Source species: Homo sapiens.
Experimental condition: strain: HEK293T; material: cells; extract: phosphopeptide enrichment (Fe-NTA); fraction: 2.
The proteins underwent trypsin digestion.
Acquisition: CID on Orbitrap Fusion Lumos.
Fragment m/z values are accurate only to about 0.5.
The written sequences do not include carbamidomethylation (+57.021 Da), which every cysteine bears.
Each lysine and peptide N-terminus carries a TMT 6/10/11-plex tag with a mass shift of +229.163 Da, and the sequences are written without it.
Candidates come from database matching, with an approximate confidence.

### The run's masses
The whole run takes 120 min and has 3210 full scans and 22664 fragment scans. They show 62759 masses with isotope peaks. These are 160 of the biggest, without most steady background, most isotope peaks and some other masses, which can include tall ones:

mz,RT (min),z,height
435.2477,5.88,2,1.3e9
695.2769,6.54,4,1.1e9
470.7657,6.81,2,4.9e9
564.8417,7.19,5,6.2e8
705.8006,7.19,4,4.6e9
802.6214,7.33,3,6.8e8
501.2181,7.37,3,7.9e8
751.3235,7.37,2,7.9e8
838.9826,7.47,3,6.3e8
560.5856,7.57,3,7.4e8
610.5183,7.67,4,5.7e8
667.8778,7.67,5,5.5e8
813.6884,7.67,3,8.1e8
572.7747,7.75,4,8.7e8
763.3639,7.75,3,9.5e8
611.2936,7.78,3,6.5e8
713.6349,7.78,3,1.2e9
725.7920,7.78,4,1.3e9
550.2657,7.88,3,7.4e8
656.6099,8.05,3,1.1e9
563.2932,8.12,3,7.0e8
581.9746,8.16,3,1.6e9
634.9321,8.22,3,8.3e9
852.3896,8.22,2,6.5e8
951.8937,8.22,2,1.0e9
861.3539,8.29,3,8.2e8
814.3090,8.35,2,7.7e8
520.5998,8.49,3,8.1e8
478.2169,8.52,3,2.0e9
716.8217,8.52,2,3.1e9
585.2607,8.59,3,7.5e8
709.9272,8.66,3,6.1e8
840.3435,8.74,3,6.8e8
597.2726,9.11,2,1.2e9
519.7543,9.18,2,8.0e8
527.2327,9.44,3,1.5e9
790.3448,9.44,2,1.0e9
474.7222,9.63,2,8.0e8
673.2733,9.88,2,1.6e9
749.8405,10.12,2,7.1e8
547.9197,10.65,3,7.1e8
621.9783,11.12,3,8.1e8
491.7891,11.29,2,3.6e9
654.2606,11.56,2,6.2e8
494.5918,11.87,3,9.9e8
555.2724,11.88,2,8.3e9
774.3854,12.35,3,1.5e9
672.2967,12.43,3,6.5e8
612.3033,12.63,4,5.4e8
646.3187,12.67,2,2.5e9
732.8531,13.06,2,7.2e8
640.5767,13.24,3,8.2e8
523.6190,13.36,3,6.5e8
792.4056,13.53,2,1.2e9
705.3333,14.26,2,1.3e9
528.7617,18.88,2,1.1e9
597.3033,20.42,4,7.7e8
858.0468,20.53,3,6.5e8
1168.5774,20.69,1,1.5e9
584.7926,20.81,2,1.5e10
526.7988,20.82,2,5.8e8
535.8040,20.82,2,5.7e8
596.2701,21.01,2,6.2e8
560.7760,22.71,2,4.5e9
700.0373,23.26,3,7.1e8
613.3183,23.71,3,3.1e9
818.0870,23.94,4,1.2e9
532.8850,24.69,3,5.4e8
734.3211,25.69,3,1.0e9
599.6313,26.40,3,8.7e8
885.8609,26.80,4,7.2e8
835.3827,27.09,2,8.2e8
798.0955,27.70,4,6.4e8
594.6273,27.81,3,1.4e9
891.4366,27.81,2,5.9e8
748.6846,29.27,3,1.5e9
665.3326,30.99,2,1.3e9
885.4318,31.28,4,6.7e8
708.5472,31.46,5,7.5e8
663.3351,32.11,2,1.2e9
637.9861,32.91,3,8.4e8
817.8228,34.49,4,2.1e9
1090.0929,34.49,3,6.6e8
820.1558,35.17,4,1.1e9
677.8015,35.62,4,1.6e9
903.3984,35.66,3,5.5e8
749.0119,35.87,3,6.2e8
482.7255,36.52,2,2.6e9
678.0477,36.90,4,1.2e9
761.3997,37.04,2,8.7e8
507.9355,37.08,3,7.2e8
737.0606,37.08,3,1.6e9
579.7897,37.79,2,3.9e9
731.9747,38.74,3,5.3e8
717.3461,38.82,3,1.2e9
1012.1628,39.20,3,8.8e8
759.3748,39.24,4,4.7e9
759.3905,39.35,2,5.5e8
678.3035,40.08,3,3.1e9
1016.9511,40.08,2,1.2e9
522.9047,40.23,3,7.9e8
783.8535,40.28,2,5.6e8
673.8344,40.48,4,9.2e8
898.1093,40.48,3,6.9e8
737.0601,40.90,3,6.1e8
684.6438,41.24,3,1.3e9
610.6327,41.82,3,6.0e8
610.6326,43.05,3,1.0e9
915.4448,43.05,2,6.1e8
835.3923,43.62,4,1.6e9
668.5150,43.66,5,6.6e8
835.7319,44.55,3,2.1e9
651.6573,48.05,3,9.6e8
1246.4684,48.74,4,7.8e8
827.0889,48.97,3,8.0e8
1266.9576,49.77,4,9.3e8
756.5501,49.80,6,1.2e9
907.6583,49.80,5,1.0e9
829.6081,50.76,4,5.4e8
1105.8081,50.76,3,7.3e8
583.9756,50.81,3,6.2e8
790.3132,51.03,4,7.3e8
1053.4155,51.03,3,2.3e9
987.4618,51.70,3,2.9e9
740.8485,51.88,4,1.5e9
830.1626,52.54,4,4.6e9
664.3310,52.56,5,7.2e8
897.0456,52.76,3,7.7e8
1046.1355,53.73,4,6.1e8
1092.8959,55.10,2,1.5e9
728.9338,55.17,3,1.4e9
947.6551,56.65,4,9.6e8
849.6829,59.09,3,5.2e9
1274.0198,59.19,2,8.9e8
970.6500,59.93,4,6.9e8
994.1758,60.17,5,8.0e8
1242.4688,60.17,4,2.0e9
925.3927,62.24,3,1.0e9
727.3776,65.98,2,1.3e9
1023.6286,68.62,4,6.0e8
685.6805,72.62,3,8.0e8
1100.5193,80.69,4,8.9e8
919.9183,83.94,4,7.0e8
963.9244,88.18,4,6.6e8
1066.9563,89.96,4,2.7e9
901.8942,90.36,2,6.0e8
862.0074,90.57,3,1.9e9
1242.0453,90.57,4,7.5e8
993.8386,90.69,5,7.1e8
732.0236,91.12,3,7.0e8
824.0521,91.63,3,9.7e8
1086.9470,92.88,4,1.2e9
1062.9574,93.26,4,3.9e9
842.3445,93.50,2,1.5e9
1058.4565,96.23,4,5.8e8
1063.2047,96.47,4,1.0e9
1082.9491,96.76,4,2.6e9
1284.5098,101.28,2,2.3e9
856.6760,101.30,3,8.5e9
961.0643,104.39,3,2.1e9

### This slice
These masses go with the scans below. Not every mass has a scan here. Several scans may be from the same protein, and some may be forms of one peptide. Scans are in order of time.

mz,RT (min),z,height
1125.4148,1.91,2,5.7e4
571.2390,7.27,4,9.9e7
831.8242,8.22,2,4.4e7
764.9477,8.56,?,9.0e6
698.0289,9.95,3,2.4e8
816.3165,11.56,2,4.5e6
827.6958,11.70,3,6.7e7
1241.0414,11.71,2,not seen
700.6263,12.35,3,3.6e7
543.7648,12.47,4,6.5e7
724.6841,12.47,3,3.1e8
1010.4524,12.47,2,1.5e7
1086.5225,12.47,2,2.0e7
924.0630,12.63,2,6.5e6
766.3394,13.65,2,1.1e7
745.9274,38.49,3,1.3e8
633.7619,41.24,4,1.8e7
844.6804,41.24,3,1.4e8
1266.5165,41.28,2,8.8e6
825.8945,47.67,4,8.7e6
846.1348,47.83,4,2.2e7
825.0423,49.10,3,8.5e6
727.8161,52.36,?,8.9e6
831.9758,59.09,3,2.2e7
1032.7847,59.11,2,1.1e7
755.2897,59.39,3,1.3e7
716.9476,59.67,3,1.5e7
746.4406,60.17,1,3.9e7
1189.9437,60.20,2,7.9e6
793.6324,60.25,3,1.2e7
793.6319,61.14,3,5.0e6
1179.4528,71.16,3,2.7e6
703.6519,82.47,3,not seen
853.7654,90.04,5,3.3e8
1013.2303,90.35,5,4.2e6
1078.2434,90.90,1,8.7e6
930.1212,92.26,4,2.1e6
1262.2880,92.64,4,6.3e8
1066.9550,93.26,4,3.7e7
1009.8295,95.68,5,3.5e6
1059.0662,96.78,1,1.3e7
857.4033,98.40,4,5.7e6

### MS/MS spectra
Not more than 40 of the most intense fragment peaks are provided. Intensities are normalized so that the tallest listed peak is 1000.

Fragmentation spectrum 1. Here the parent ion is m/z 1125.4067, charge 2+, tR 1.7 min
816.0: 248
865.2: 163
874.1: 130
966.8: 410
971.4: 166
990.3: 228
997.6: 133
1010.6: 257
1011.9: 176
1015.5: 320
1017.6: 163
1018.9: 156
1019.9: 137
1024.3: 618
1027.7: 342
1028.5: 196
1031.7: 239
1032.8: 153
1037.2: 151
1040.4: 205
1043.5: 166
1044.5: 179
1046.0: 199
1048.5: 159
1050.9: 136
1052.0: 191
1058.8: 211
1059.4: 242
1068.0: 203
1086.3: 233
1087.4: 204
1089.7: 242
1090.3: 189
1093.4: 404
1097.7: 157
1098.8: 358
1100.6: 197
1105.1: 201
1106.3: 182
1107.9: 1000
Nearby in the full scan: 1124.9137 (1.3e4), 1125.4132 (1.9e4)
Fragment matches: none made
Match: no confident match

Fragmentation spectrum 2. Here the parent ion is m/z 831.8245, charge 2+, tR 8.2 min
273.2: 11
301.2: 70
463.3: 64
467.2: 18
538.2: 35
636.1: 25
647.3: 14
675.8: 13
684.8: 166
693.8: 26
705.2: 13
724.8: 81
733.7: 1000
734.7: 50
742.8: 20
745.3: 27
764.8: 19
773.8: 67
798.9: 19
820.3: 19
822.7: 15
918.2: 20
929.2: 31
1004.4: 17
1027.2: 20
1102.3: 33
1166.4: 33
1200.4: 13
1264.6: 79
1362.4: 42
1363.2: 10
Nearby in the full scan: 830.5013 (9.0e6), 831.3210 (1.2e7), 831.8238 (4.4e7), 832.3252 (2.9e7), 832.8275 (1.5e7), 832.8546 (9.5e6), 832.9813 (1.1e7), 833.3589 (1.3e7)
Fragment matches: 463.3 -> y2+, 745.3 -> y4+, 1362.4 -> y9+, 301.2 -> b1+, 636.1 -> b4+, 918.2 -> b6+, 1200.4 -> b8+, 647.3 -> y4-H3PO4+, 929.2 -> y6-H3PO4+, 1264.6 -> y9-H3PO4+, 467.2 -> b3-H3PO4+, 538.2 -> b4-H3PO4+, 705.2 -> b5-H3PO4+, 820.3 -> b6-H3PO4+, 1102.3 -> b8-H3PO4+, 273.2 -> a1+, 1363.2 -> y9+ M+1
Match: APS[+79.9663]AS[+79.9663]DS[+79.9663]DSK (very high, 98%)

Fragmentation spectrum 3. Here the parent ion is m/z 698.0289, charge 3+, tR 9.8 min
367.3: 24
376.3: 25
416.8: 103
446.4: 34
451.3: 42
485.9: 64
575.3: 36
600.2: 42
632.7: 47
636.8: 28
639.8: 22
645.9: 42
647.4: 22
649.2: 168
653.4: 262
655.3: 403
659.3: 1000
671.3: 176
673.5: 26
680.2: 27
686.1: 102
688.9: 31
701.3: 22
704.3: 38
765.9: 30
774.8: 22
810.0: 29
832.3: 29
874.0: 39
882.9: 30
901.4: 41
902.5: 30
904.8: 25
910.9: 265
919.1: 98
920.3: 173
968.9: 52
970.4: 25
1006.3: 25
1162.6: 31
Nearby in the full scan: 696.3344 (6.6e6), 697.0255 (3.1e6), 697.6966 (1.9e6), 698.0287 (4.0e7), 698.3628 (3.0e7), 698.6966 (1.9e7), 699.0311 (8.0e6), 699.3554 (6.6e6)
Fragment matches: 376.3 -> y1+, 367.3 -> y2++, 446.4 -> b2+, 575.3 -> b3+, 704.3 -> b4+, 832.3 -> b5+, 919.1 -> b6+, 1006.3 -> b7+, 680.2 -> b10++, 645.9 -> y8-H3PO4++, 686.1 -> y8-H2O++, 774.8 -> y10-H3PO4++, 671.3 -> b10-H2O++, 810.0 -> b11-H3PO4++, 416.8 -> y3++ or b5++
Match: SEEEQSSSS[+79.9663]VKK (low, 60%); else SEEEQS[+79.9663]SSSVKK (very low, 20%); else SEEEQSSS[+79.9663]SVKK (very low, 10%); else SEEEQSS[+79.9663]SSVKK (very low, 5%)

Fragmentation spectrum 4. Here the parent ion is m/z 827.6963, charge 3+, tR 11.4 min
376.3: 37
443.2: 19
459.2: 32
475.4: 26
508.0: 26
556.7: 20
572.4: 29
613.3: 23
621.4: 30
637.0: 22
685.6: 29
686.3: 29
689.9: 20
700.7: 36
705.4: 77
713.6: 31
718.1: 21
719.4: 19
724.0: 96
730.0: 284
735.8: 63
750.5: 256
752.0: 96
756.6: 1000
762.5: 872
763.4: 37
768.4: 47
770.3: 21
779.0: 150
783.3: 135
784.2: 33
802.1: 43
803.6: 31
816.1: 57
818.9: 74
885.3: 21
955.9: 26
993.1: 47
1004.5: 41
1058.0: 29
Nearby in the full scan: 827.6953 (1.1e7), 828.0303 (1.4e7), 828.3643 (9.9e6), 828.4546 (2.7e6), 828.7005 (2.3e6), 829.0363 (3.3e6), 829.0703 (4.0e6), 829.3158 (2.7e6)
Fragment matches: 376.3 -> y1+, 475.4 -> y2+, 459.2 -> b2+, 572.4 -> b6-H3PO4++, 637.0 -> b7-H3PO4++, 1004.5 -> b13-H3PO4++
Match: NDKS[+79.9663]EEEQS[+79.9663]SSS[+79.9663]VK (very low, 20%); else NDKS[+79.9663]EEEQS[+79.9663]SS[+79.9663]SVK (very low, 20%); else NDKS[+79.9663]EEEQS[+79.9663]S[+79.9663]SSVK (very low, 15%); else NDKS[+79.9663]EEEQSS[+79.9663]S[+79.9663]SVK (very low, 10%); else another sequence or form (very low, 35%)

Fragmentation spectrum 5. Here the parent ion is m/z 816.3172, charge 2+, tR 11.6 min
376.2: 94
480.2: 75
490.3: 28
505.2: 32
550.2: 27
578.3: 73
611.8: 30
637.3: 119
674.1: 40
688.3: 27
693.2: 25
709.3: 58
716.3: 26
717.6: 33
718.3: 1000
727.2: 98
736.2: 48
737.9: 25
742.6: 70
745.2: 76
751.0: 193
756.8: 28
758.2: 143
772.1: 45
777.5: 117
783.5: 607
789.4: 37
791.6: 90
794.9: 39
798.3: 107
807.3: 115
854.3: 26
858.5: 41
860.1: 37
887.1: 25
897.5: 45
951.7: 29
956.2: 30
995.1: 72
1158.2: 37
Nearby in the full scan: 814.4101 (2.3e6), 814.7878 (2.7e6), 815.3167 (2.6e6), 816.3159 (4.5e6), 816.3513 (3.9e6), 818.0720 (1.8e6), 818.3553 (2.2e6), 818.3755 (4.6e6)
Fragment matches: 376.2 -> y1+, 578.3 -> y3+, 693.2 -> y4+, 490.3 -> b2+, 772.1 -> b4+, 674.1 -> b4-H3PO4+, 956.2 -> b6-H3PO4+, 1158.2 -> b8-H3PO4+, 807.3 -> p-H2O++
Match: MES[+79.9663]DS[+79.9663]DSDK (moderate, 80%); else another sequence or form (very low, 20%)

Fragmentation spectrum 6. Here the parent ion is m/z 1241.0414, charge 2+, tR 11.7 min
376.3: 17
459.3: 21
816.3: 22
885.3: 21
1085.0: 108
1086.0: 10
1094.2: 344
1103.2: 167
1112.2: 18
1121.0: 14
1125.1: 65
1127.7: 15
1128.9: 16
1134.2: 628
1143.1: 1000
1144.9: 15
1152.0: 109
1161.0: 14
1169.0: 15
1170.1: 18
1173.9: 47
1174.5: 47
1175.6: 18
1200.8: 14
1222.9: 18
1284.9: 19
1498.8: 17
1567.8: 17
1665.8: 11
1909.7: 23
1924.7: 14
Fragment matches: 376.3 -> y1+, 816.3 -> y5+, 459.3 -> b2+
Match: NDKS[+79.9663]EEEQS[+79.9663]SS[+79.9663]SVK (very low, 15%); else NDKS[+79.9663]EEEQSS[+79.9663]S[+79.9663]SVK (very low, 15%); else NDKS[+79.9663]EEEQS[+79.9663]SSS[+79.9663]VK (very low, 15%); else NDKS[+79.9663]EEEQS[+79.9663]S[+79.9663]SSVK (very low, 10%); else another sequence or form (low, 45%)

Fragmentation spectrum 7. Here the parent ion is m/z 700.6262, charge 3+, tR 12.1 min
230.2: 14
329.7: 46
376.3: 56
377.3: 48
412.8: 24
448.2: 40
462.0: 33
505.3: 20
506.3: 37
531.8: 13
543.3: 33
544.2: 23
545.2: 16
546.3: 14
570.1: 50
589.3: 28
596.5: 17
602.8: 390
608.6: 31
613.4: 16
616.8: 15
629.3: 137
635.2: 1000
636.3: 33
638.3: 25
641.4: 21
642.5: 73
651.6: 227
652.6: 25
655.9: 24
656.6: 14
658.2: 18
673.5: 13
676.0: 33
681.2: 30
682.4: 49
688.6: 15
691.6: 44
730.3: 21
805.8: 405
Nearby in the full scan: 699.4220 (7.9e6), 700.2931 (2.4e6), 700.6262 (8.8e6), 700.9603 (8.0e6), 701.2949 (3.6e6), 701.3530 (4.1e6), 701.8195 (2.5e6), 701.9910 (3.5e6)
Fragment matches: 376.3 -> y1+, 543.3 -> y2+, 638.3 -> b7++, 412.8 -> b4-H3PO4++, 448.2 -> b5-H3PO4++, 589.3 -> b7-H3PO4++, 629.3 -> b7-H2O++, 730.3 -> b9-H3PO4++
Match: KAPS[+79.9663]AS[+79.9663]DS[+79.9663]DS[+79.9663]K (moderate, 80%); else another sequence or form (very low, 20%)

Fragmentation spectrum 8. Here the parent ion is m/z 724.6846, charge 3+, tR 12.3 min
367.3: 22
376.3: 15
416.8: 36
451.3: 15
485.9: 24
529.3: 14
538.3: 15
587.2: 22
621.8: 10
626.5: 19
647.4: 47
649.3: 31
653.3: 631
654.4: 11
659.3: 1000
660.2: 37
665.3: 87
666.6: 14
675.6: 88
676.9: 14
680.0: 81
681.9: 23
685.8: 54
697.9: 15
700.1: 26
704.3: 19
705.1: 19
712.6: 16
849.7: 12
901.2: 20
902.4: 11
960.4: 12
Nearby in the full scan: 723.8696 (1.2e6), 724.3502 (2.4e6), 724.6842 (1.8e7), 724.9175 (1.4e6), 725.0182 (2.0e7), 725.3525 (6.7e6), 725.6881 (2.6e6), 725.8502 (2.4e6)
Fragment matches: 367.3 -> y2++, 685.8 -> y8-H3PO4++
Match: SEEEQS[+79.9663]SSS[+79.9663]VKK (very low, 30%); else SEEEQS[+79.9663]SS[+79.9663]SVKK (very low, 25%); else SEEEQS[+79.9663]S[+79.9663]SSVKK (very low, 20%); else SEEEQSSS[+79.9663]S[+79.9663]VKK (very low, 5%); else another sequence or form (very low, 20%)

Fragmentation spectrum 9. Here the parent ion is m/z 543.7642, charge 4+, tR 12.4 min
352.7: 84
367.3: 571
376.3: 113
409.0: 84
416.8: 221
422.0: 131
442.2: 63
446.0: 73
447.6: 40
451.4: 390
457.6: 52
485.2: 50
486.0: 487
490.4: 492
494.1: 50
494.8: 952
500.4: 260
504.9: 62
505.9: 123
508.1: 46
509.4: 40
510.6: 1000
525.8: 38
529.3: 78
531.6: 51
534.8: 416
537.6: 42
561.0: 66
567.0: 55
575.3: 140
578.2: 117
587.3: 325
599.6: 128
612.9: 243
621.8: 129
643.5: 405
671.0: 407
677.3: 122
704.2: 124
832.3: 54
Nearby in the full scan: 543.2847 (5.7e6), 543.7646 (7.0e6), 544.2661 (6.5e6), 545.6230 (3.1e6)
Fragment matches: 376.3 -> y1+, 367.3 -> y2++, 587.3 -> y6++, 490.4 -> y8+++, 575.3 -> b3+, 704.2 -> b4+, 352.7 -> b4++, 832.3 -> b5+, 500.4 -> b6++, 451.4 -> b6-H3PO4++, 534.8 -> b7-H2O++, 416.8 -> y3++ or b5++, 494.8 -> b7-H3PO4++ or y5-H3PO4++, 578.2 -> b8-H3PO4++ or y6-H2O++, 621.8 -> b9-H3PO4++ or y7-H3PO4++, 671.0 -> y7++ or b9++
Match: SEEEQS[+79.9663]SS[+79.9663]SVKK (very low, 30%); else SEEEQSS[+79.9663]SS[+79.9663]VKK (very low, 20%); else SEEEQS[+79.9663]S[+79.9663]SSVKK (very low, 15%); else SEEEQSSS[+79.9663]S[+79.9663]VKK (very low, 15%); else another sequence or form (very low, 20%)

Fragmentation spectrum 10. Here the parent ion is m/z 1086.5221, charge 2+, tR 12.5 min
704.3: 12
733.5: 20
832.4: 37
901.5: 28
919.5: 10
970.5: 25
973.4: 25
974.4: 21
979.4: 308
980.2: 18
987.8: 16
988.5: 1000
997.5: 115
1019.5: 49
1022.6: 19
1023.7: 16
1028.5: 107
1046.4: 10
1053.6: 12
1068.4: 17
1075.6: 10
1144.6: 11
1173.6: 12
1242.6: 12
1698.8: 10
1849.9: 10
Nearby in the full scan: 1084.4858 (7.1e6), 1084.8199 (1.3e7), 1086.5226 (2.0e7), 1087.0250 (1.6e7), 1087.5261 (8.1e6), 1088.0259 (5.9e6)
Fragment matches: 733.5 -> y2+, 704.3 -> b4+, 832.4 -> b5+, 1075.6 -> y6-H3PO4+, 1242.6 -> y7-H3PO4+, 1068.4 -> b7-H3PO4+, 1698.8 -> b11-H3PO4+
Match: SEEEQS[+79.9663]S[+79.9663]SSVKK (moderate, 65%); else SEEEQS[+79.9663]SS[+79.9663]SVKK (very low, 15%); else SEEEQSSS[+79.9663]S[+79.9663]VKK (very low, 5%)

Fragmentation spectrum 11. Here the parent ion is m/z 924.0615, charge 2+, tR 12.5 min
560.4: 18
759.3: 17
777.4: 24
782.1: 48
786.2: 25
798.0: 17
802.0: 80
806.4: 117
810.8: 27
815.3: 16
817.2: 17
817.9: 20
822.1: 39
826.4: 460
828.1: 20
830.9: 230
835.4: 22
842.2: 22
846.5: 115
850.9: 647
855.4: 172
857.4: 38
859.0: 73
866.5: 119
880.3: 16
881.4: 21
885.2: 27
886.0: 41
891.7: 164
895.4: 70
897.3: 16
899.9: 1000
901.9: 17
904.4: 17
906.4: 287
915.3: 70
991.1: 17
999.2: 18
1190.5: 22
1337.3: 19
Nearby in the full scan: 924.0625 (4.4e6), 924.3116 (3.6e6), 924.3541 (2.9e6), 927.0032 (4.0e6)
Fragment matches: none made
Match: unassigned

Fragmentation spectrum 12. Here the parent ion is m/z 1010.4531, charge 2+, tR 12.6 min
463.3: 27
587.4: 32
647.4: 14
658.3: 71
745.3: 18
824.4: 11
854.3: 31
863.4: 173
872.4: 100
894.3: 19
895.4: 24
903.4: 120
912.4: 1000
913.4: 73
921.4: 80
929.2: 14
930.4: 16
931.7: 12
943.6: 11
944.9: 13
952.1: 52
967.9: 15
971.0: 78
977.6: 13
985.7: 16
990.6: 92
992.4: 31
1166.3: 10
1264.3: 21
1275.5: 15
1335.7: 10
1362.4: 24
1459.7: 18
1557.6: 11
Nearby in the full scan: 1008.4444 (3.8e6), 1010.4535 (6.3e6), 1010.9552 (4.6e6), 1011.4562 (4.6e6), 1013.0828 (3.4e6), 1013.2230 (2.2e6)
Fragment matches: none made
Match: unidentified

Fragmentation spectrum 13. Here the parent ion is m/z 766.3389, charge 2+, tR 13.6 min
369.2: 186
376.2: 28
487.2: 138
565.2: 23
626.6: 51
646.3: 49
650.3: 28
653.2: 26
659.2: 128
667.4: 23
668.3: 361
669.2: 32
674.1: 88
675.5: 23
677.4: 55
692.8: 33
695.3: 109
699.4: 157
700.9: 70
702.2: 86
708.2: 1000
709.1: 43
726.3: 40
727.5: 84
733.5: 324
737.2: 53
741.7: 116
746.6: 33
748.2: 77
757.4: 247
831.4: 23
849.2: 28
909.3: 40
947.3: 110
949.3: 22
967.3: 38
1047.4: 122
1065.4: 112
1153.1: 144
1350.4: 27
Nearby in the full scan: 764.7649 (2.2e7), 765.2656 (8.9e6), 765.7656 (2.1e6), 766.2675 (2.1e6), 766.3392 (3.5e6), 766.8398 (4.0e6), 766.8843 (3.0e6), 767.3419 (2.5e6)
Fragment matches: 369.2 -> y3+, 737.2 -> y6+, 947.3 -> y8+, 909.3 -> b6+, 487.2 -> b3-H3PO4+, 1065.4 -> b8-H3PO4+, 757.4 -> p-H2O++
Match: STS[+79.9663]PINSS[+79.9663]PPR (low, 55%); else S[+79.9663]TSPINSS[+79.9663]PPR (very low, 15%); else STS[+79.9663]PINS[+79.9663]SPPR (very low, 5%); else ST[+79.9663]SPINSS[+79.9663]PPR (very low, 5%); else another sequence or form (very low, 20%)

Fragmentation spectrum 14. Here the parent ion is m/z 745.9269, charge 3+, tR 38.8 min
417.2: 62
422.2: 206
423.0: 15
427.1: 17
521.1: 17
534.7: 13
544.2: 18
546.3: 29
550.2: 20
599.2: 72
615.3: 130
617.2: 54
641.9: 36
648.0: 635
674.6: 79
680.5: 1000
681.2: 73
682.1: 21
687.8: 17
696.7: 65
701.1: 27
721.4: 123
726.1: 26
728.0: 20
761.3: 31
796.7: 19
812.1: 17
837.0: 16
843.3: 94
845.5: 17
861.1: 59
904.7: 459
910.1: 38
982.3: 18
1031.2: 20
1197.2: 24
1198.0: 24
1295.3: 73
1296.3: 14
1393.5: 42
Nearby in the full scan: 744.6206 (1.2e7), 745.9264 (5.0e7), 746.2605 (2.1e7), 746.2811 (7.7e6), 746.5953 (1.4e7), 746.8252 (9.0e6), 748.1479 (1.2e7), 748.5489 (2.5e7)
Fragment matches: 417.2 -> y3+, 546.3 -> y4+, 617.2 -> y5+, 843.3 -> y7+, 422.2 -> y7++, 1393.5 -> b9+, 910.1 -> b13++, 599.2 -> y5-H2O+, 1295.3 -> b9-H3PO4+, 696.7 -> b10-H3PO4++, 761.3 -> b11-H3PO4++, 861.1 -> b13-H3PO4++, 648.0 -> b4+ or b9-H3PO4++, 1296.3 -> b9-H3PO4+ M+1
Match: GPPS[+79.9663]S[+79.9663]S[+79.9663]DS[+79.9663]EPEAELER (moderate, 70%); else another sequence or form (very low, 30%)

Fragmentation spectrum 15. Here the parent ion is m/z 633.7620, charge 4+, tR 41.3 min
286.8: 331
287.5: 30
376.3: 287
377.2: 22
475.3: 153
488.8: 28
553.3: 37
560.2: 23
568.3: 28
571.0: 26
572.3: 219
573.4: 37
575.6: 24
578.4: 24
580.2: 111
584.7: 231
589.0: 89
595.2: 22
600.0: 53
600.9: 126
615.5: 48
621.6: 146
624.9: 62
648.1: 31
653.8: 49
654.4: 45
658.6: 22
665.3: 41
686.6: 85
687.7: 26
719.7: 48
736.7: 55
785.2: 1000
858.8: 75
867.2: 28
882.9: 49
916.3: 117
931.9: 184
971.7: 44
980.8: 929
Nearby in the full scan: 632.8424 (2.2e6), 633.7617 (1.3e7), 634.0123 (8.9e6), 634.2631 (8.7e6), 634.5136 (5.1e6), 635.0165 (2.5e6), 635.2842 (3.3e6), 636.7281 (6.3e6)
Fragment matches: 376.3 -> y1+, 475.3 -> y2+, 572.3 -> y3+, 286.8 -> y3++, 665.3 -> y9++, 568.3 -> b4+, 658.6 -> b10++, 736.7 -> b11++, 858.8 -> b13++, 916.3 -> b14++, 980.8 -> b15++, 553.3 -> b9-H3PO4++, 867.2 -> b14-H3PO4++, 931.9 -> b15-H3PO4++, 377.2 -> y1+ M+1, 573.4 -> y3+ M+1
Match: GS[+79.9663]GGS[+79.9663]S[+79.9663]GDELREDDEPVK (high, 95%)

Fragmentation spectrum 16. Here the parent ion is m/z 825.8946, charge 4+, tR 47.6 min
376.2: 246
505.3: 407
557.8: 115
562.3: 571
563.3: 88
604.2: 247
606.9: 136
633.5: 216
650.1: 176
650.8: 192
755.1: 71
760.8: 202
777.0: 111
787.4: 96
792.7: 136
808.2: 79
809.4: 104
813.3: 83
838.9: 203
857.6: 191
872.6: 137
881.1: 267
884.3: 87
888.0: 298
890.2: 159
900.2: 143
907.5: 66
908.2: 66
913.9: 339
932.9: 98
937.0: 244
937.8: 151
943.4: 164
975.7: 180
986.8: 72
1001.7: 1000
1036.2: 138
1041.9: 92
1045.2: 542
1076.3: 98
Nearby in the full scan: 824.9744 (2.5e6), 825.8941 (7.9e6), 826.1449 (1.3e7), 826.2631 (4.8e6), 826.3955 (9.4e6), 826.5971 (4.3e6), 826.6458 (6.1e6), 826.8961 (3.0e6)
Fragment matches: 376.2 -> y1+, 505.3 -> y2+, 562.3 -> y3+, 633.5 -> y4+, 606.9 -> y9++, 884.3 -> b6+, 872.6 -> b12++, 937.0 -> b13++, 1001.7 -> b14++, 1045.2 -> b15++, 563.3 -> y3+ M+1
Match: EDLPAENGETKTEESPAS[+79.9663]DEAGEK (moderate, 80%); else EDLPAENGETKTEES[+79.9663]PASDEAGEK (very low, 15%)

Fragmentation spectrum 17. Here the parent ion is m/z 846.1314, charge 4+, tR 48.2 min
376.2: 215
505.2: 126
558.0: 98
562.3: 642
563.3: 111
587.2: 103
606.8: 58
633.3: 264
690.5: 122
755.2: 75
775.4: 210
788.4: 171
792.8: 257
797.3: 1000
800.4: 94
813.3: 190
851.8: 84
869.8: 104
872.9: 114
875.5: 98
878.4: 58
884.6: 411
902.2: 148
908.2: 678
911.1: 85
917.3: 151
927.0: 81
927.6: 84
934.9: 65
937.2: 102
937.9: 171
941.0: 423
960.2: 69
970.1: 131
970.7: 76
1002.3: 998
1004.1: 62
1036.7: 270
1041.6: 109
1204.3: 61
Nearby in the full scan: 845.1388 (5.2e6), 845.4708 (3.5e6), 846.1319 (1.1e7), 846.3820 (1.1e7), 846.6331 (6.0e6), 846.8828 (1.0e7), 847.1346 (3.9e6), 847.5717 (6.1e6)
Fragment matches: 376.2 -> y1+, 505.2 -> y2+, 562.3 -> y3+, 633.3 -> y4+, 606.8 -> y9++, 690.5 -> y10++, 869.8 -> y13++, 587.2 -> b3+, 872.9 -> b12++, 937.9 -> b13++, 1002.3 -> b14++, 1036.7 -> b15-H3PO4++, 1204.3 -> b18-H3PO4++, 563.3 -> y3+ M+1
Match: EDLPAEN[+0.9840]GETKTEES[+79.9663]PAS[+79.9663]DEAGEK (high, 90%)

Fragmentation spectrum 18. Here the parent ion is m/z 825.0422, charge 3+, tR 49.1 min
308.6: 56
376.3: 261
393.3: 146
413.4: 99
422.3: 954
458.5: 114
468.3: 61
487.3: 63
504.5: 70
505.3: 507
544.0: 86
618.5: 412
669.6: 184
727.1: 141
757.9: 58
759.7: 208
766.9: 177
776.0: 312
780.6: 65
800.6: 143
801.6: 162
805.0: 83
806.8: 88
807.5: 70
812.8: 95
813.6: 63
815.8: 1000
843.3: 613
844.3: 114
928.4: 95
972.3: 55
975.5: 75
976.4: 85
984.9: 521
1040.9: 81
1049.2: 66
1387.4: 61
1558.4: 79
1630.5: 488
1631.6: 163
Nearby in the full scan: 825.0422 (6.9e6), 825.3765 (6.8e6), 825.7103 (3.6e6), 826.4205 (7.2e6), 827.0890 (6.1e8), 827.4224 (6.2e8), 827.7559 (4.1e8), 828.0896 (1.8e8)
Fragment matches: 376.3 -> y1+, 505.3 -> y2+, 618.5 -> y3+, 843.3 -> y5+, 422.3 -> y5++, 544.0 -> y7++, 393.3 -> b1+, 1387.4 -> b9+, 1630.5 -> b11+, 815.8 -> b11++, 984.9 -> b14++, 801.6 -> b5-H3PO4+, 766.9 -> b11-H3PO4++, 806.8 -> b11-H2O++, 928.4 -> b13++ or y13++, 1040.9 -> y15++ or b15-H2O++, 844.3 -> y5+ M+1, 1631.6 -> b11+ M+1
Match: YPQNS[+79.9663]DDEENEPQIEK (very high, 98%)

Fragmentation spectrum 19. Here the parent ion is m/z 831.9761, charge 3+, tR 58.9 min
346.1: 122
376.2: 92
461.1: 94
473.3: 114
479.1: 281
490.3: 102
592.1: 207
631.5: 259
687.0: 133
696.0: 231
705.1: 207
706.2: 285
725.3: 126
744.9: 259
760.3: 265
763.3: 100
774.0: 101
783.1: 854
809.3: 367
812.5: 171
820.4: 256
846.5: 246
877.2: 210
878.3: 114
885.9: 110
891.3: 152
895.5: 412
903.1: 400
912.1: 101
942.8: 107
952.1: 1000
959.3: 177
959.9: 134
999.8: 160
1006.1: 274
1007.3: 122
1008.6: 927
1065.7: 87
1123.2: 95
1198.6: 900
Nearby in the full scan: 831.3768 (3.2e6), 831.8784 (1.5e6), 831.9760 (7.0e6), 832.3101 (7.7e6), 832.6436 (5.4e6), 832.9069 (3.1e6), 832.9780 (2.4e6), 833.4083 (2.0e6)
Fragment matches: 479.1 -> y4+, 592.1 -> y5+, 705.1 -> y6+, 877.2 -> y8+, 490.3 -> b2+, 706.2 -> b4+, 763.3 -> b5+, 891.3 -> b7+, 744.9 -> b12++, 809.3 -> b13++, 895.5 -> b15++, 952.1 -> b16++, 1008.6 -> b17++, 1065.7 -> b18++, 346.1 -> y3-H2O+, 461.1 -> y4-H2O+, 631.5 -> b11-H3PO4++, 696.0 -> b12-H3PO4++, 760.3 -> b13-H3PO4++, 846.5 -> b15-H3PO4++, 903.1 -> b16-H3PO4++, 942.8 -> b16-H2O++, 959.3 -> b17-H3PO4++, 820.4 -> b6+ or y7+, 1006.1 -> y9+ or b8+, 878.3 -> y8+ M+1
Match: MESEGGADDS[+79.9663]AEEGDLLDDDD (moderate, 80%); else MES[+79.9663]EGGADDSAEEGDLLDDDD (very low, 15%)

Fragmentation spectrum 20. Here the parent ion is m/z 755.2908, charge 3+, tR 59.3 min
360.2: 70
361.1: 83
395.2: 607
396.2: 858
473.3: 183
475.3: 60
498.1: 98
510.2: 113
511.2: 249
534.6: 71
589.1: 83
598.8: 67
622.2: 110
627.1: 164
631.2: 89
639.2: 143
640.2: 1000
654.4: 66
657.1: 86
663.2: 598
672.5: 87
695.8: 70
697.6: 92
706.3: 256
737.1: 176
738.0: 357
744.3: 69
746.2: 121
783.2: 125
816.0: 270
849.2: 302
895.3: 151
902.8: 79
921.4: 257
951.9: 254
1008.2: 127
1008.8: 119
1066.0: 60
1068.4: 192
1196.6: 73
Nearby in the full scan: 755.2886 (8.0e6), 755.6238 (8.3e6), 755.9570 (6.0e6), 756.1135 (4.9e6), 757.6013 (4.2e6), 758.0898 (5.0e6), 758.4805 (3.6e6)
Fragment matches: 475.3 -> y4+, 361.1 -> b1+, 706.3 -> b4+, 895.3 -> b15++, 951.9 -> b16++, 1008.8 -> b17++, 1066.0 -> b18++, 631.2 -> b11-H3PO4++, 695.8 -> b12-H3PO4++, 902.8 -> b16-H3PO4++
Match: MESEGGADDS[+79.9663]AEEGDLLDD (low, 50%); else MES[+79.9663]EGGADDSAEEGDLLDD (very low, 5%); else another sequence or form (low, 45%)

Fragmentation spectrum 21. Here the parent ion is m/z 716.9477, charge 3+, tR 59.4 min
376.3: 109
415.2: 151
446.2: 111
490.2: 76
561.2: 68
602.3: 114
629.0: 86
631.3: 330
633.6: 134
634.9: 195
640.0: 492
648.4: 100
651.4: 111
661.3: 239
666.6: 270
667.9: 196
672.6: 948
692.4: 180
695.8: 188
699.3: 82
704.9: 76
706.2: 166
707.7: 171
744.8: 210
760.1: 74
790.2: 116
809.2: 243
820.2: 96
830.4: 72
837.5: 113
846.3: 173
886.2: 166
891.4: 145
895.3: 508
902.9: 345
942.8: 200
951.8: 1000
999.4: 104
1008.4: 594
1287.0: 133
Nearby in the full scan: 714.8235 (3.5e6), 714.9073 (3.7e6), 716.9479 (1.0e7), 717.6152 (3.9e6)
Fragment matches: 661.3 -> y6+, 790.2 -> y7+, 830.4 -> y16++, 490.2 -> b2+, 706.2 -> b4+, 820.2 -> b6+, 891.4 -> b7+, 446.2 -> b7++, 561.2 -> b9++, 744.8 -> b12++, 809.2 -> b13++, 895.3 -> b15++, 951.8 -> b16++, 1008.4 -> b17++, 631.3 -> b11-H3PO4++, 695.8 -> b12-H3PO4++, 760.1 -> b13-H3PO4++, 846.3 -> b15-H3PO4++, 902.9 -> b16-H3PO4++, 942.8 -> b16-H2O++, 999.4 -> b17-H2O++
Match: MESEGGADDS[+79.9663]AEEGDLLD (high, 90%)

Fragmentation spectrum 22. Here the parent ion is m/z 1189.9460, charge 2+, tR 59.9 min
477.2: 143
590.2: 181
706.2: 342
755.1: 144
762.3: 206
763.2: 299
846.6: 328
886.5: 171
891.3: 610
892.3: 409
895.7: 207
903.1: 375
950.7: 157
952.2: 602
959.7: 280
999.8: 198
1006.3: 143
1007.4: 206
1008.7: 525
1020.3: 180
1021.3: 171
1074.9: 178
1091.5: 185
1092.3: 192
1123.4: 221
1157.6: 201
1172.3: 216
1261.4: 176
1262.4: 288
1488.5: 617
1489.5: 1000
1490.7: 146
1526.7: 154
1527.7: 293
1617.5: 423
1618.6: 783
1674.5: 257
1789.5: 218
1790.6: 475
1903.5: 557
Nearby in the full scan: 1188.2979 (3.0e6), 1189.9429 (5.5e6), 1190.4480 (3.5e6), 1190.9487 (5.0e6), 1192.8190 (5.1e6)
Relative to scan 21, this peptide measures about 230.06 Da heavier. The peaks in common include scan 21's b4+. Shifted by that mass: scan 21's y6+ to 891.3 (y8+ here), y7+ to 1020.3 (y9+ here).
Fragment matches: 477.2 -> y4+, 590.2 -> y5+, 762.3 -> y7+, 891.3 -> y8+, 1020.3 -> y9+, 1091.5 -> y10+, 706.2 -> b4+, 763.2 -> b5+, 1006.3 -> b8+, 1617.5 -> b13+, 1674.5 -> b14+, 1789.5 -> b15+, 1261.4 -> b11-H3PO4+, 1488.5 -> y13+ or b12+, 892.3 -> y8+ M+1
Match: MESEGGADDS[+79.9663]AEEGDLLDDD (high, 90%); else MES[+79.9663]EGGADDSAEEGDLLDDD (very low, 10%)

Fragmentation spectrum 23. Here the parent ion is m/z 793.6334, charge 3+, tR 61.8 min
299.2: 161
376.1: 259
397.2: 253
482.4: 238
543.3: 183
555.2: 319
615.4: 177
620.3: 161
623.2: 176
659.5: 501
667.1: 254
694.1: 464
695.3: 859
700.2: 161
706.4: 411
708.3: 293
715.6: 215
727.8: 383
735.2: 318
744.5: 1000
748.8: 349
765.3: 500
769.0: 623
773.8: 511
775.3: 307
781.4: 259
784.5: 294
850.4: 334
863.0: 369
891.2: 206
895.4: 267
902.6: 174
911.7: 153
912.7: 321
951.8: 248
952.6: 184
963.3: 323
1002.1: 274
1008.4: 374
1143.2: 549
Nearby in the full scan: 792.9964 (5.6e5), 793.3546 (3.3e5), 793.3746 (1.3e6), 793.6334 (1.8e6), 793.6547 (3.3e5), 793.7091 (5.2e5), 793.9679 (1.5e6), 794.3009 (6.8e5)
Fragment matches: 706.4 -> b4+, 895.4 -> b15++, 951.8 -> b16++, 1008.4 -> b17++, 891.2 -> y8+ or b7+
Match: MESEGGADDS[+79.9663]AEEGDLLDDD (very low, 35%); else MES[+79.9663]EGGADDSAEEGDLLDDD (very low, 25%); else another sequence or form (low, 40%)

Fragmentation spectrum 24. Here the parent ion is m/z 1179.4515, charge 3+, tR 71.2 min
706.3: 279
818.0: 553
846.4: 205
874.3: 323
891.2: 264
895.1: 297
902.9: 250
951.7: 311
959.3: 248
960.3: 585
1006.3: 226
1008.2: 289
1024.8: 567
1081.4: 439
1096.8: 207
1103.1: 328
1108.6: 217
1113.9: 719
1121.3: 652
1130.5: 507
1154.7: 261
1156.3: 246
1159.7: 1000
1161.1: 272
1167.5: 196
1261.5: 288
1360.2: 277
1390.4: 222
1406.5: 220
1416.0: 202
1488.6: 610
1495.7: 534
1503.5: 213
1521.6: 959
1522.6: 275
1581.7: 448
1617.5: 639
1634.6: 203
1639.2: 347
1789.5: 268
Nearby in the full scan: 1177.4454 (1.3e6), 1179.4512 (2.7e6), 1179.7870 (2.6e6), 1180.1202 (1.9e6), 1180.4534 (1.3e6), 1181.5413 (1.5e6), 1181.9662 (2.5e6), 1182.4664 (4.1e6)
Relative to scan 22, this peptide measures about 1157.46 Da heavier. Recurring here: that scan's b4+, b8+, b13+ and b15+. Shifted by that mass: that scan's y4+ to 1634.6 (y14+ here).
Fragment matches: 1406.5 -> y12+, 1521.6 -> y13+, 1634.6 -> y14+, 874.3 -> y15++, 960.3 -> y17++, 1024.8 -> y18++, 1416.0 -> y26++, 706.3 -> b4+, 891.2 -> b7+, 1006.3 -> b8+, 1121.3 -> b9+, 1488.6 -> b12+, 1617.5 -> b13+, 1789.5 -> b15+, 895.1 -> b15++, 951.7 -> b16++, 1008.2 -> b17++, 1360.2 -> b23++, 1495.7 -> b25++, 1581.7 -> b27++, 1639.2 -> b28++, 1503.5 -> y13-H2O+, 1159.7 -> y21-H3PO4++, 1261.5 -> b11-H3PO4+, 1390.4 -> b12-H3PO4+, 846.4 -> b15-H3PO4++, 902.9 -> b16-H3PO4++, 959.3 -> b17-H3PO4++, 818.0 -> y14++ or y7+, 1522.6 -> y13+ M+1
Match: MESEGGADDS[+79.9663]AEEGDLLDDDDNEDRGDDQL (very high, 98%)

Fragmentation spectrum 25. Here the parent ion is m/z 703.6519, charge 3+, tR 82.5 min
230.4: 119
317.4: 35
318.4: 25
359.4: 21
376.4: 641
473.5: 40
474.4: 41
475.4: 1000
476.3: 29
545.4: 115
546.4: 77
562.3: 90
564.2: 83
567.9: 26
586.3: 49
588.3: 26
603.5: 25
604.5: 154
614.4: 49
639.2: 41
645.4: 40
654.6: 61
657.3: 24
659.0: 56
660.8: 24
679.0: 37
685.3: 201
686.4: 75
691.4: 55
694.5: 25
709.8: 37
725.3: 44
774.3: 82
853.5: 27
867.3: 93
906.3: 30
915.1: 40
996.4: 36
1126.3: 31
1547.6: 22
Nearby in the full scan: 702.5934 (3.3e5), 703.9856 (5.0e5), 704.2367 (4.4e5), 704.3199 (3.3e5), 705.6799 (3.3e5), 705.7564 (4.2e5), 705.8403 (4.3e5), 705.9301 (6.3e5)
Fragment matches: 376.4 -> y1+, 562.3 -> y2+, 691.4 -> y3+, 474.4 -> b2+, 1126.3 -> b7+, 564.2 -> b7++, 645.4 -> b8++, 709.8 -> b9++, 1547.6 -> b10+, 774.3 -> b10++, 867.3 -> b11++, 359.4 -> y1-NH3+, 545.4 -> y2-NH3+, 685.3 -> b4-NH3+, 660.8 -> b9-H3PO4++, 725.3 -> b10-H3PO4++, 317.4 -> a1+, 686.4 -> b4-NH3+ M+1
Match: DEDLT[+79.9663]QDYEEWK (high, 90%)

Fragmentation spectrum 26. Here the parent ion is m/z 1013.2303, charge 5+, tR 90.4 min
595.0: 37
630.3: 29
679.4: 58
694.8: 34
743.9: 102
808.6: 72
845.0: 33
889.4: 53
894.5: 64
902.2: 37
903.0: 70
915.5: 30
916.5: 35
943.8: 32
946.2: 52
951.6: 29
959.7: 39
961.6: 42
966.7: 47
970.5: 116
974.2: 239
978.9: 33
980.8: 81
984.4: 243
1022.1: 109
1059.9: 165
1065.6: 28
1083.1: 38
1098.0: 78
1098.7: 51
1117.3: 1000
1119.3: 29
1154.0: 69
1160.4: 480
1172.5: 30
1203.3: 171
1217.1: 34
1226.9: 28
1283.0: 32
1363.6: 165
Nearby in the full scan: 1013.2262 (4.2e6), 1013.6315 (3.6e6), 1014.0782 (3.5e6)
Fragment matches: 845.0 -> y10++, 984.4 -> y21+++, 1022.1 -> y22+++, 1059.9 -> y23+++, 1117.3 -> y25+++, 1160.4 -> y26+++, 1203.3 -> y27+++, 916.5 -> b6+, 889.4 -> b7-H3PO4+, 743.9 -> b12-H3PO4++
Match: M[+15.9949]ES[+79.9663]EGGADDS[+79.9663]AEEGDLLDDDDNEDRGDDQLELIKDDEK with an M+1 precursor (high, 85%); else another sequence or form (very low, 15%)

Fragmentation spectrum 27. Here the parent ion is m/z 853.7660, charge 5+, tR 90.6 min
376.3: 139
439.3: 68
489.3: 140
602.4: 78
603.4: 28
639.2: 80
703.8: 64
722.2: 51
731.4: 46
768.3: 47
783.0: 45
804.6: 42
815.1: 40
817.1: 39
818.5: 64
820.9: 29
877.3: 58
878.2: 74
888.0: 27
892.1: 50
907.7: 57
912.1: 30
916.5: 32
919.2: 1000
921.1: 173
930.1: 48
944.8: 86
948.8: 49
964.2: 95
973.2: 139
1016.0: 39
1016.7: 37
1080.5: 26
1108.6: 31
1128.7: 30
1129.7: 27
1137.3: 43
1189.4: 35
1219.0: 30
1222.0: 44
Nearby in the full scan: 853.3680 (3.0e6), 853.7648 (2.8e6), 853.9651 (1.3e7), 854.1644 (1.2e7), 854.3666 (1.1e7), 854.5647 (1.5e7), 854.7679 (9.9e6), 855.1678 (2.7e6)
Fragment matches: 376.3 -> y1+, 489.3 -> y2+, 602.4 -> y3+, 731.4 -> y4+, 944.8 -> y14++, 921.1 -> y22+++, 964.2 -> y23+++, 722.2 -> b4+, 1137.3 -> b9+, 603.4 -> y3+ M+1
Match: M[+15.9949]ESEGGADDS[+79.9663]AEEGDLLDDDDNEDRGDDQLELIK (moderate, 80%); else M[+15.9949]ES[+79.9663]EGGADDSAEEGDLLDDDDNEDRGDDQLELIK (very low, 10%)

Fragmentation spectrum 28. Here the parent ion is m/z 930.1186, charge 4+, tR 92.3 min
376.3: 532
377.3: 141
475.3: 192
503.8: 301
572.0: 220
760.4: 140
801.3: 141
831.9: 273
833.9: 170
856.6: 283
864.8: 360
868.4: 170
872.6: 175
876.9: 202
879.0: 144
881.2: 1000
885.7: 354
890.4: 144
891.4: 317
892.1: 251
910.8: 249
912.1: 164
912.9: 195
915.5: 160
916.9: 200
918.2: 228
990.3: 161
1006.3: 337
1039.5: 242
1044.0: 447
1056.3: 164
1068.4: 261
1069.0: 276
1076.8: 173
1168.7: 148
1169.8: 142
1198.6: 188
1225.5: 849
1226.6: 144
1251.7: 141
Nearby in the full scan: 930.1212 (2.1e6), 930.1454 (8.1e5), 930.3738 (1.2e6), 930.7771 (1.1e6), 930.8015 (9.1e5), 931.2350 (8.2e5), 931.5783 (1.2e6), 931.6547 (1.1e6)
Fragment matches: none made
Match: not identified

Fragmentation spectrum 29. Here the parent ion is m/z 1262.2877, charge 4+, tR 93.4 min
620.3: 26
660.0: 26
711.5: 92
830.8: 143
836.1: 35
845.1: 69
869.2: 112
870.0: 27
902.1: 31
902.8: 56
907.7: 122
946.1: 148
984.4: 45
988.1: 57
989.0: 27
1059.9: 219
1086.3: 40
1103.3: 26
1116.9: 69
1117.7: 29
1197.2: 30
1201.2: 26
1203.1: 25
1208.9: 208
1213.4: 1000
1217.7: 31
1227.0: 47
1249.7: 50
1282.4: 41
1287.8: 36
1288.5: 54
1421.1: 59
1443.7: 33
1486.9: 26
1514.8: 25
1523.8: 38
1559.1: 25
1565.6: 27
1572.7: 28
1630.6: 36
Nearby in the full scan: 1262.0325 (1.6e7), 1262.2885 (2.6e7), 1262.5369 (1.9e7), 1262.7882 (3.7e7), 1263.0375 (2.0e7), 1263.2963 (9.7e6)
Fragment matches: 620.3 -> y3+, 660.0 -> y7++, 845.1 -> y10++, 907.7 -> y19+++, 946.1 -> y20+++, 1059.9 -> y23+++, 1282.4 -> y29+++, 1086.3 -> b8+, 1201.2 -> b9+, 1103.3 -> b9-H3PO4+, 1572.7 -> b27-H3PO4++, 711.5 -> b11-H2O++ or y14+++
Match: MES[+79.9663]EGGADDS[+79.9663]AEEGDLLDDDDNEDRGDDQLELIKDDEK with an M+1 precursor (high, 85%); else another sequence or form (very low, 15%)

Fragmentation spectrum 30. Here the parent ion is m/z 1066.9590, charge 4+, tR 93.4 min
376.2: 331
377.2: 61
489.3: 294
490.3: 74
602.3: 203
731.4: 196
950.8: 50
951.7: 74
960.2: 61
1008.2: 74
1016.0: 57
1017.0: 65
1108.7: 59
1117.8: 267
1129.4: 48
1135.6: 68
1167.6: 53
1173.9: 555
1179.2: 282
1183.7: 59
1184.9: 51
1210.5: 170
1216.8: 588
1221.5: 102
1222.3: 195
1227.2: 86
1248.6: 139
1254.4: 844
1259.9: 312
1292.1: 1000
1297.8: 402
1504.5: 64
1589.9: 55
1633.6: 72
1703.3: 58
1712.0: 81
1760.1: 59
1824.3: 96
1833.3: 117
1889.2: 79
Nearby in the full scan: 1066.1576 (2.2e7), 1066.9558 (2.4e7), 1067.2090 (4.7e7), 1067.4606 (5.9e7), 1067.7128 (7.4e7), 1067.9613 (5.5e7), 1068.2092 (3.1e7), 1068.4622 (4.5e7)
Fragment matches: 376.2 -> y1+, 489.3 -> y2+, 602.3 -> y3+, 731.4 -> y4+, 1259.9 -> y9+, 1117.8 -> y17++, 1173.9 -> y18++, 1504.5 -> b12+, 1633.6 -> b13+, 1589.9 -> b27++, 1108.7 -> y17-H2O++, 1221.5 -> y19-H2O++ or y32-H3PO4+++, 490.3 -> y2+ M+1
Match: M[+15.9949]ES[+79.9663]EGGADDSAEEGDLLDDDDNEDRGDDQLELIK (low, 50%); else M[+15.9949]ESEGGADDS[+79.9663]AEEGDLLDDDDNEDRGDDQLELIK (very low, 35%)

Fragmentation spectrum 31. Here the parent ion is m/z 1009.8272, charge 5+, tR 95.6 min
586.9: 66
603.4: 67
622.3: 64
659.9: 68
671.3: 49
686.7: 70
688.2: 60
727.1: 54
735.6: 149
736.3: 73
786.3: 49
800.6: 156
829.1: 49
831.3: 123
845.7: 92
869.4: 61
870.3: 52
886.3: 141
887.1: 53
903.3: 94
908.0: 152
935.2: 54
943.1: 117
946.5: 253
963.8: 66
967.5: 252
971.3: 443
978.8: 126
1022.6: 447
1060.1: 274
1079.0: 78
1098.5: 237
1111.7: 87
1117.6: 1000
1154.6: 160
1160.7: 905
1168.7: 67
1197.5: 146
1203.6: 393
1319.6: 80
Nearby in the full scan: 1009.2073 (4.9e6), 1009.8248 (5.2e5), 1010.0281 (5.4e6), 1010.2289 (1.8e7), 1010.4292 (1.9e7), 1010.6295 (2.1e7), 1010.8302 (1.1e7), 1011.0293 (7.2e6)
Fragment matches: 735.6 -> y4+, 659.9 -> y7++, 786.3 -> b4+, 971.3 -> b7+, 688.2 -> b4-H3PO4+, 943.1 -> b16-H3PO4++, 1154.6 -> b19-H2O++
Match: MES[+79.9663]EGGADDS[+79.9663]AEEGDLLDDDDNEDRGDDQLELIKDDEK (low, 60%); else another sequence or form (low, 40%)

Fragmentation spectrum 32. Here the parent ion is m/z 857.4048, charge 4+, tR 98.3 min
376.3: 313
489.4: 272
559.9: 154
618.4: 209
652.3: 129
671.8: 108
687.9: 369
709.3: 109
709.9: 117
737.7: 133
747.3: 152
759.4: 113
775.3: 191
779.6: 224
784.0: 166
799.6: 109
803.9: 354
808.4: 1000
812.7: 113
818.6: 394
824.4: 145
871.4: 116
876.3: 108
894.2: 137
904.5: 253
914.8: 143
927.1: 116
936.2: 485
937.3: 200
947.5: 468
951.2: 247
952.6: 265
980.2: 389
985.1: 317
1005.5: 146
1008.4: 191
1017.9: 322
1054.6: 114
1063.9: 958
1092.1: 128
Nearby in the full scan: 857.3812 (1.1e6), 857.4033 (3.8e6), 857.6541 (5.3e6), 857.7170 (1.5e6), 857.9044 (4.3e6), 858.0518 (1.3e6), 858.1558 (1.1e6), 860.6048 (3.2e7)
Fragment matches: 376.3 -> y1+, 489.4 -> y2+, 618.4 -> y3+, 747.3 -> y4+, 876.3 -> y5+, 1005.5 -> y6+, 671.8 -> b12+++, 808.4 -> b15+++, 980.2 -> b19+++, 779.6 -> b11-H3PO4++, 818.6 -> b16-H3PO4+++, 947.5 -> b19-H3PO4+++, 559.9 -> b7++ or y7++, 894.2 -> y11-H3PO4++ or b17+++
Match: LLHNS[+79.9663]EDEQS[+79.9663]LKS[+79.9663]EIEEEELK (moderate, 80%); else another sequence or form (very low, 20%)

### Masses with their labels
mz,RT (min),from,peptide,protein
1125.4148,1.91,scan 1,not assigned,-
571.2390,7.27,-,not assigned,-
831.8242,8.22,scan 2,APS[+79.9663]AS[+79.9663]DS[+79.9663]DSK,HDGFL2
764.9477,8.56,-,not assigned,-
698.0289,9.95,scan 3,SEEEQSSSS[+79.9663]VKK (site uncertain),HNRNPC
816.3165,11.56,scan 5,MES[+79.9663]DS[+79.9663]DSDK (uncertain),"HDGFL2, if the peptide is right"
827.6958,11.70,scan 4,NDKS[+79.9663]EEEQS[+79.9663]SSS[+79.9663]VK (only a guess),"HNRNPC, if the peptide is right"
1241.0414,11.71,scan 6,NDKS[+79.9663]EEEQS[+79.9663]SS[+79.9663]SVK (only a guess),"HNRNPC, if the peptide is right"
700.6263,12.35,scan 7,KAPS[+79.9663]AS[+79.9663]DS[+79.9663]DS[+79.9663]K (uncertain),"HDGFL2, if the peptide is right"
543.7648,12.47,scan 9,SEEEQS[+79.9663]SS[+79.9663]SVKK (only a guess),"HNRNPC, if the peptide is right"
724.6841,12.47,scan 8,SEEEQS[+79.9663]SSS[+79.9663]VKK (only a guess),"HNRNPC, if the peptide is right"
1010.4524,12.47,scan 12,not assigned,-
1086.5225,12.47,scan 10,SEEEQS[+79.9663]S[+79.9663]SSVKK (site uncertain),HNRNPC
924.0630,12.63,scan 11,not assigned,-
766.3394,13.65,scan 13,STS[+79.9663]PINSS[+79.9663]PPR (site uncertain),REV3L
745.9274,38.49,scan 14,GPPS[+79.9663]S[+79.9663]S[+79.9663]DS[+79.9663]EPEAELER (uncertain),"HDGFL2, if the peptide is right"
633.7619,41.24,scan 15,GS[+79.9663]GGS[+79.9663]S[+79.9663]GDELREDDEPVK,HDGFL2
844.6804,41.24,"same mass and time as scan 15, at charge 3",GS[+79.9663]GGS[+79.9663]S[+79.9663]GDELREDDEPVK,HDGFL2
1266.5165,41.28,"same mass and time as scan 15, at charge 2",GS[+79.9663]GGS[+79.9663]S[+79.9663]GDELREDDEPVK,HDGFL2
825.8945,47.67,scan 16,EDLPAENGETKTEESPAS[+79.9663]DEAGEK (site uncertain),HMGN1
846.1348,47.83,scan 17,EDLPAEN[+0.9840]GETKTEES[+79.9663]PAS[+79.9663]DEAGEK,HMGN1
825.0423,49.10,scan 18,YPQNS[+79.9663]DDEENEPQIEK,REV3L
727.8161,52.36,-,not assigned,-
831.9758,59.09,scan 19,MESEGGADDS[+79.9663]AEEGDLLDDDD (site uncertain),HNRNPC
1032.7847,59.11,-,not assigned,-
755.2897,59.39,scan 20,MESEGGADDS[+79.9663]AEEGDLLDD (uncertain),"HNRNPC, if the peptide is right"
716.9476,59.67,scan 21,MESEGGADDS[+79.9663]AEEGDLLD,HNRNPC
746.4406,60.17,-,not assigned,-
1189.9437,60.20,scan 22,MESEGGADDS[+79.9663]AEEGDLLDDD (site uncertain),HNRNPC
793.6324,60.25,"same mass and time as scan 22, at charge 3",MESEGGADDS[+79.9663]AEEGDLLDDD (site uncertain),HNRNPC
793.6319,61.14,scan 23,MESEGGADDS[+79.9663]AEEGDLLDDD (only a guess),"HNRNPC, if the peptide is right"
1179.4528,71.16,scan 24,MESEGGADDS[+79.9663]AEEGDLLDDDDNEDRGDDQL,HNRNPC
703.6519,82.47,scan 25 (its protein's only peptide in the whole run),DEDLT[+79.9663]QDYEEWK,ORC6 (rests on one peptide)
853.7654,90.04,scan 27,M[+15.9949]ESEGGADDS[+79.9663]AEEGDLLDDDDNEDRGDDQLELIK (site uncertain),HNRNPC
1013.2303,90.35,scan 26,M[+15.9949]ES[+79.9663]EGGADDS[+79.9663]AEEGDLLDDDDNEDRGDDQLELIKDDEK with an M+1 precursor,HNRNPC
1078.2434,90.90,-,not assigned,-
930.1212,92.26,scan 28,not assigned,-
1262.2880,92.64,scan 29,MES[+79.9663]EGGADDS[+79.9663]AEEGDLLDDDDNEDRGDDQLELIKDDEK with an M+1 precursor,HNRNPC
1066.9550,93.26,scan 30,M[+15.9949]ES[+79.9663]EGGADDSAEEGDLLDDDDNEDRGDDQLELIK (site uncertain),HNRNPC
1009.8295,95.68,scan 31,MES[+79.9663]EGGADDS[+79.9663]AEEGDLLDDDDNEDRGDDQLELIKDDEK (uncertain),"HNRNPC, if the peptide is right"
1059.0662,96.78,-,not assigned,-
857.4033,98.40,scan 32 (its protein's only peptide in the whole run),LLHNS[+79.9663]EDEQS[+79.9663]LKS[+79.9663]EIEEEELK (uncertain),"BRWD1, if the peptide is right (rests on one peptide)"

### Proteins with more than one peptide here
- Scans 2 and 15: 2 peptides of Hepatoma-derived growth factor-related protein 2 (HDGFL2, Q7Z4V5). These scans cover residues 228-237 and 365-382 of its 671 residues. Scans 5, 7 and 14 may belong here too.
- Scans 3, 10, 19, 21, 22, 24, 26, 27, 29 and 30: 7 peptides of Heterogeneous nuclear ribonucleoproteins C1/C2 (HNRNPC, P07910). These scans cover residues 233-244 and 251-288 of its 306 residues. Scans 4, 6, 8, 9, 20, 23 and 31 may belong here too.
- Scans 13 and 18: 2 peptides of DNA polymerase zeta catalytic subunit (REV3L, O60673). These scans cover residues 445-460 and 1117-1127 of its 3130 residues.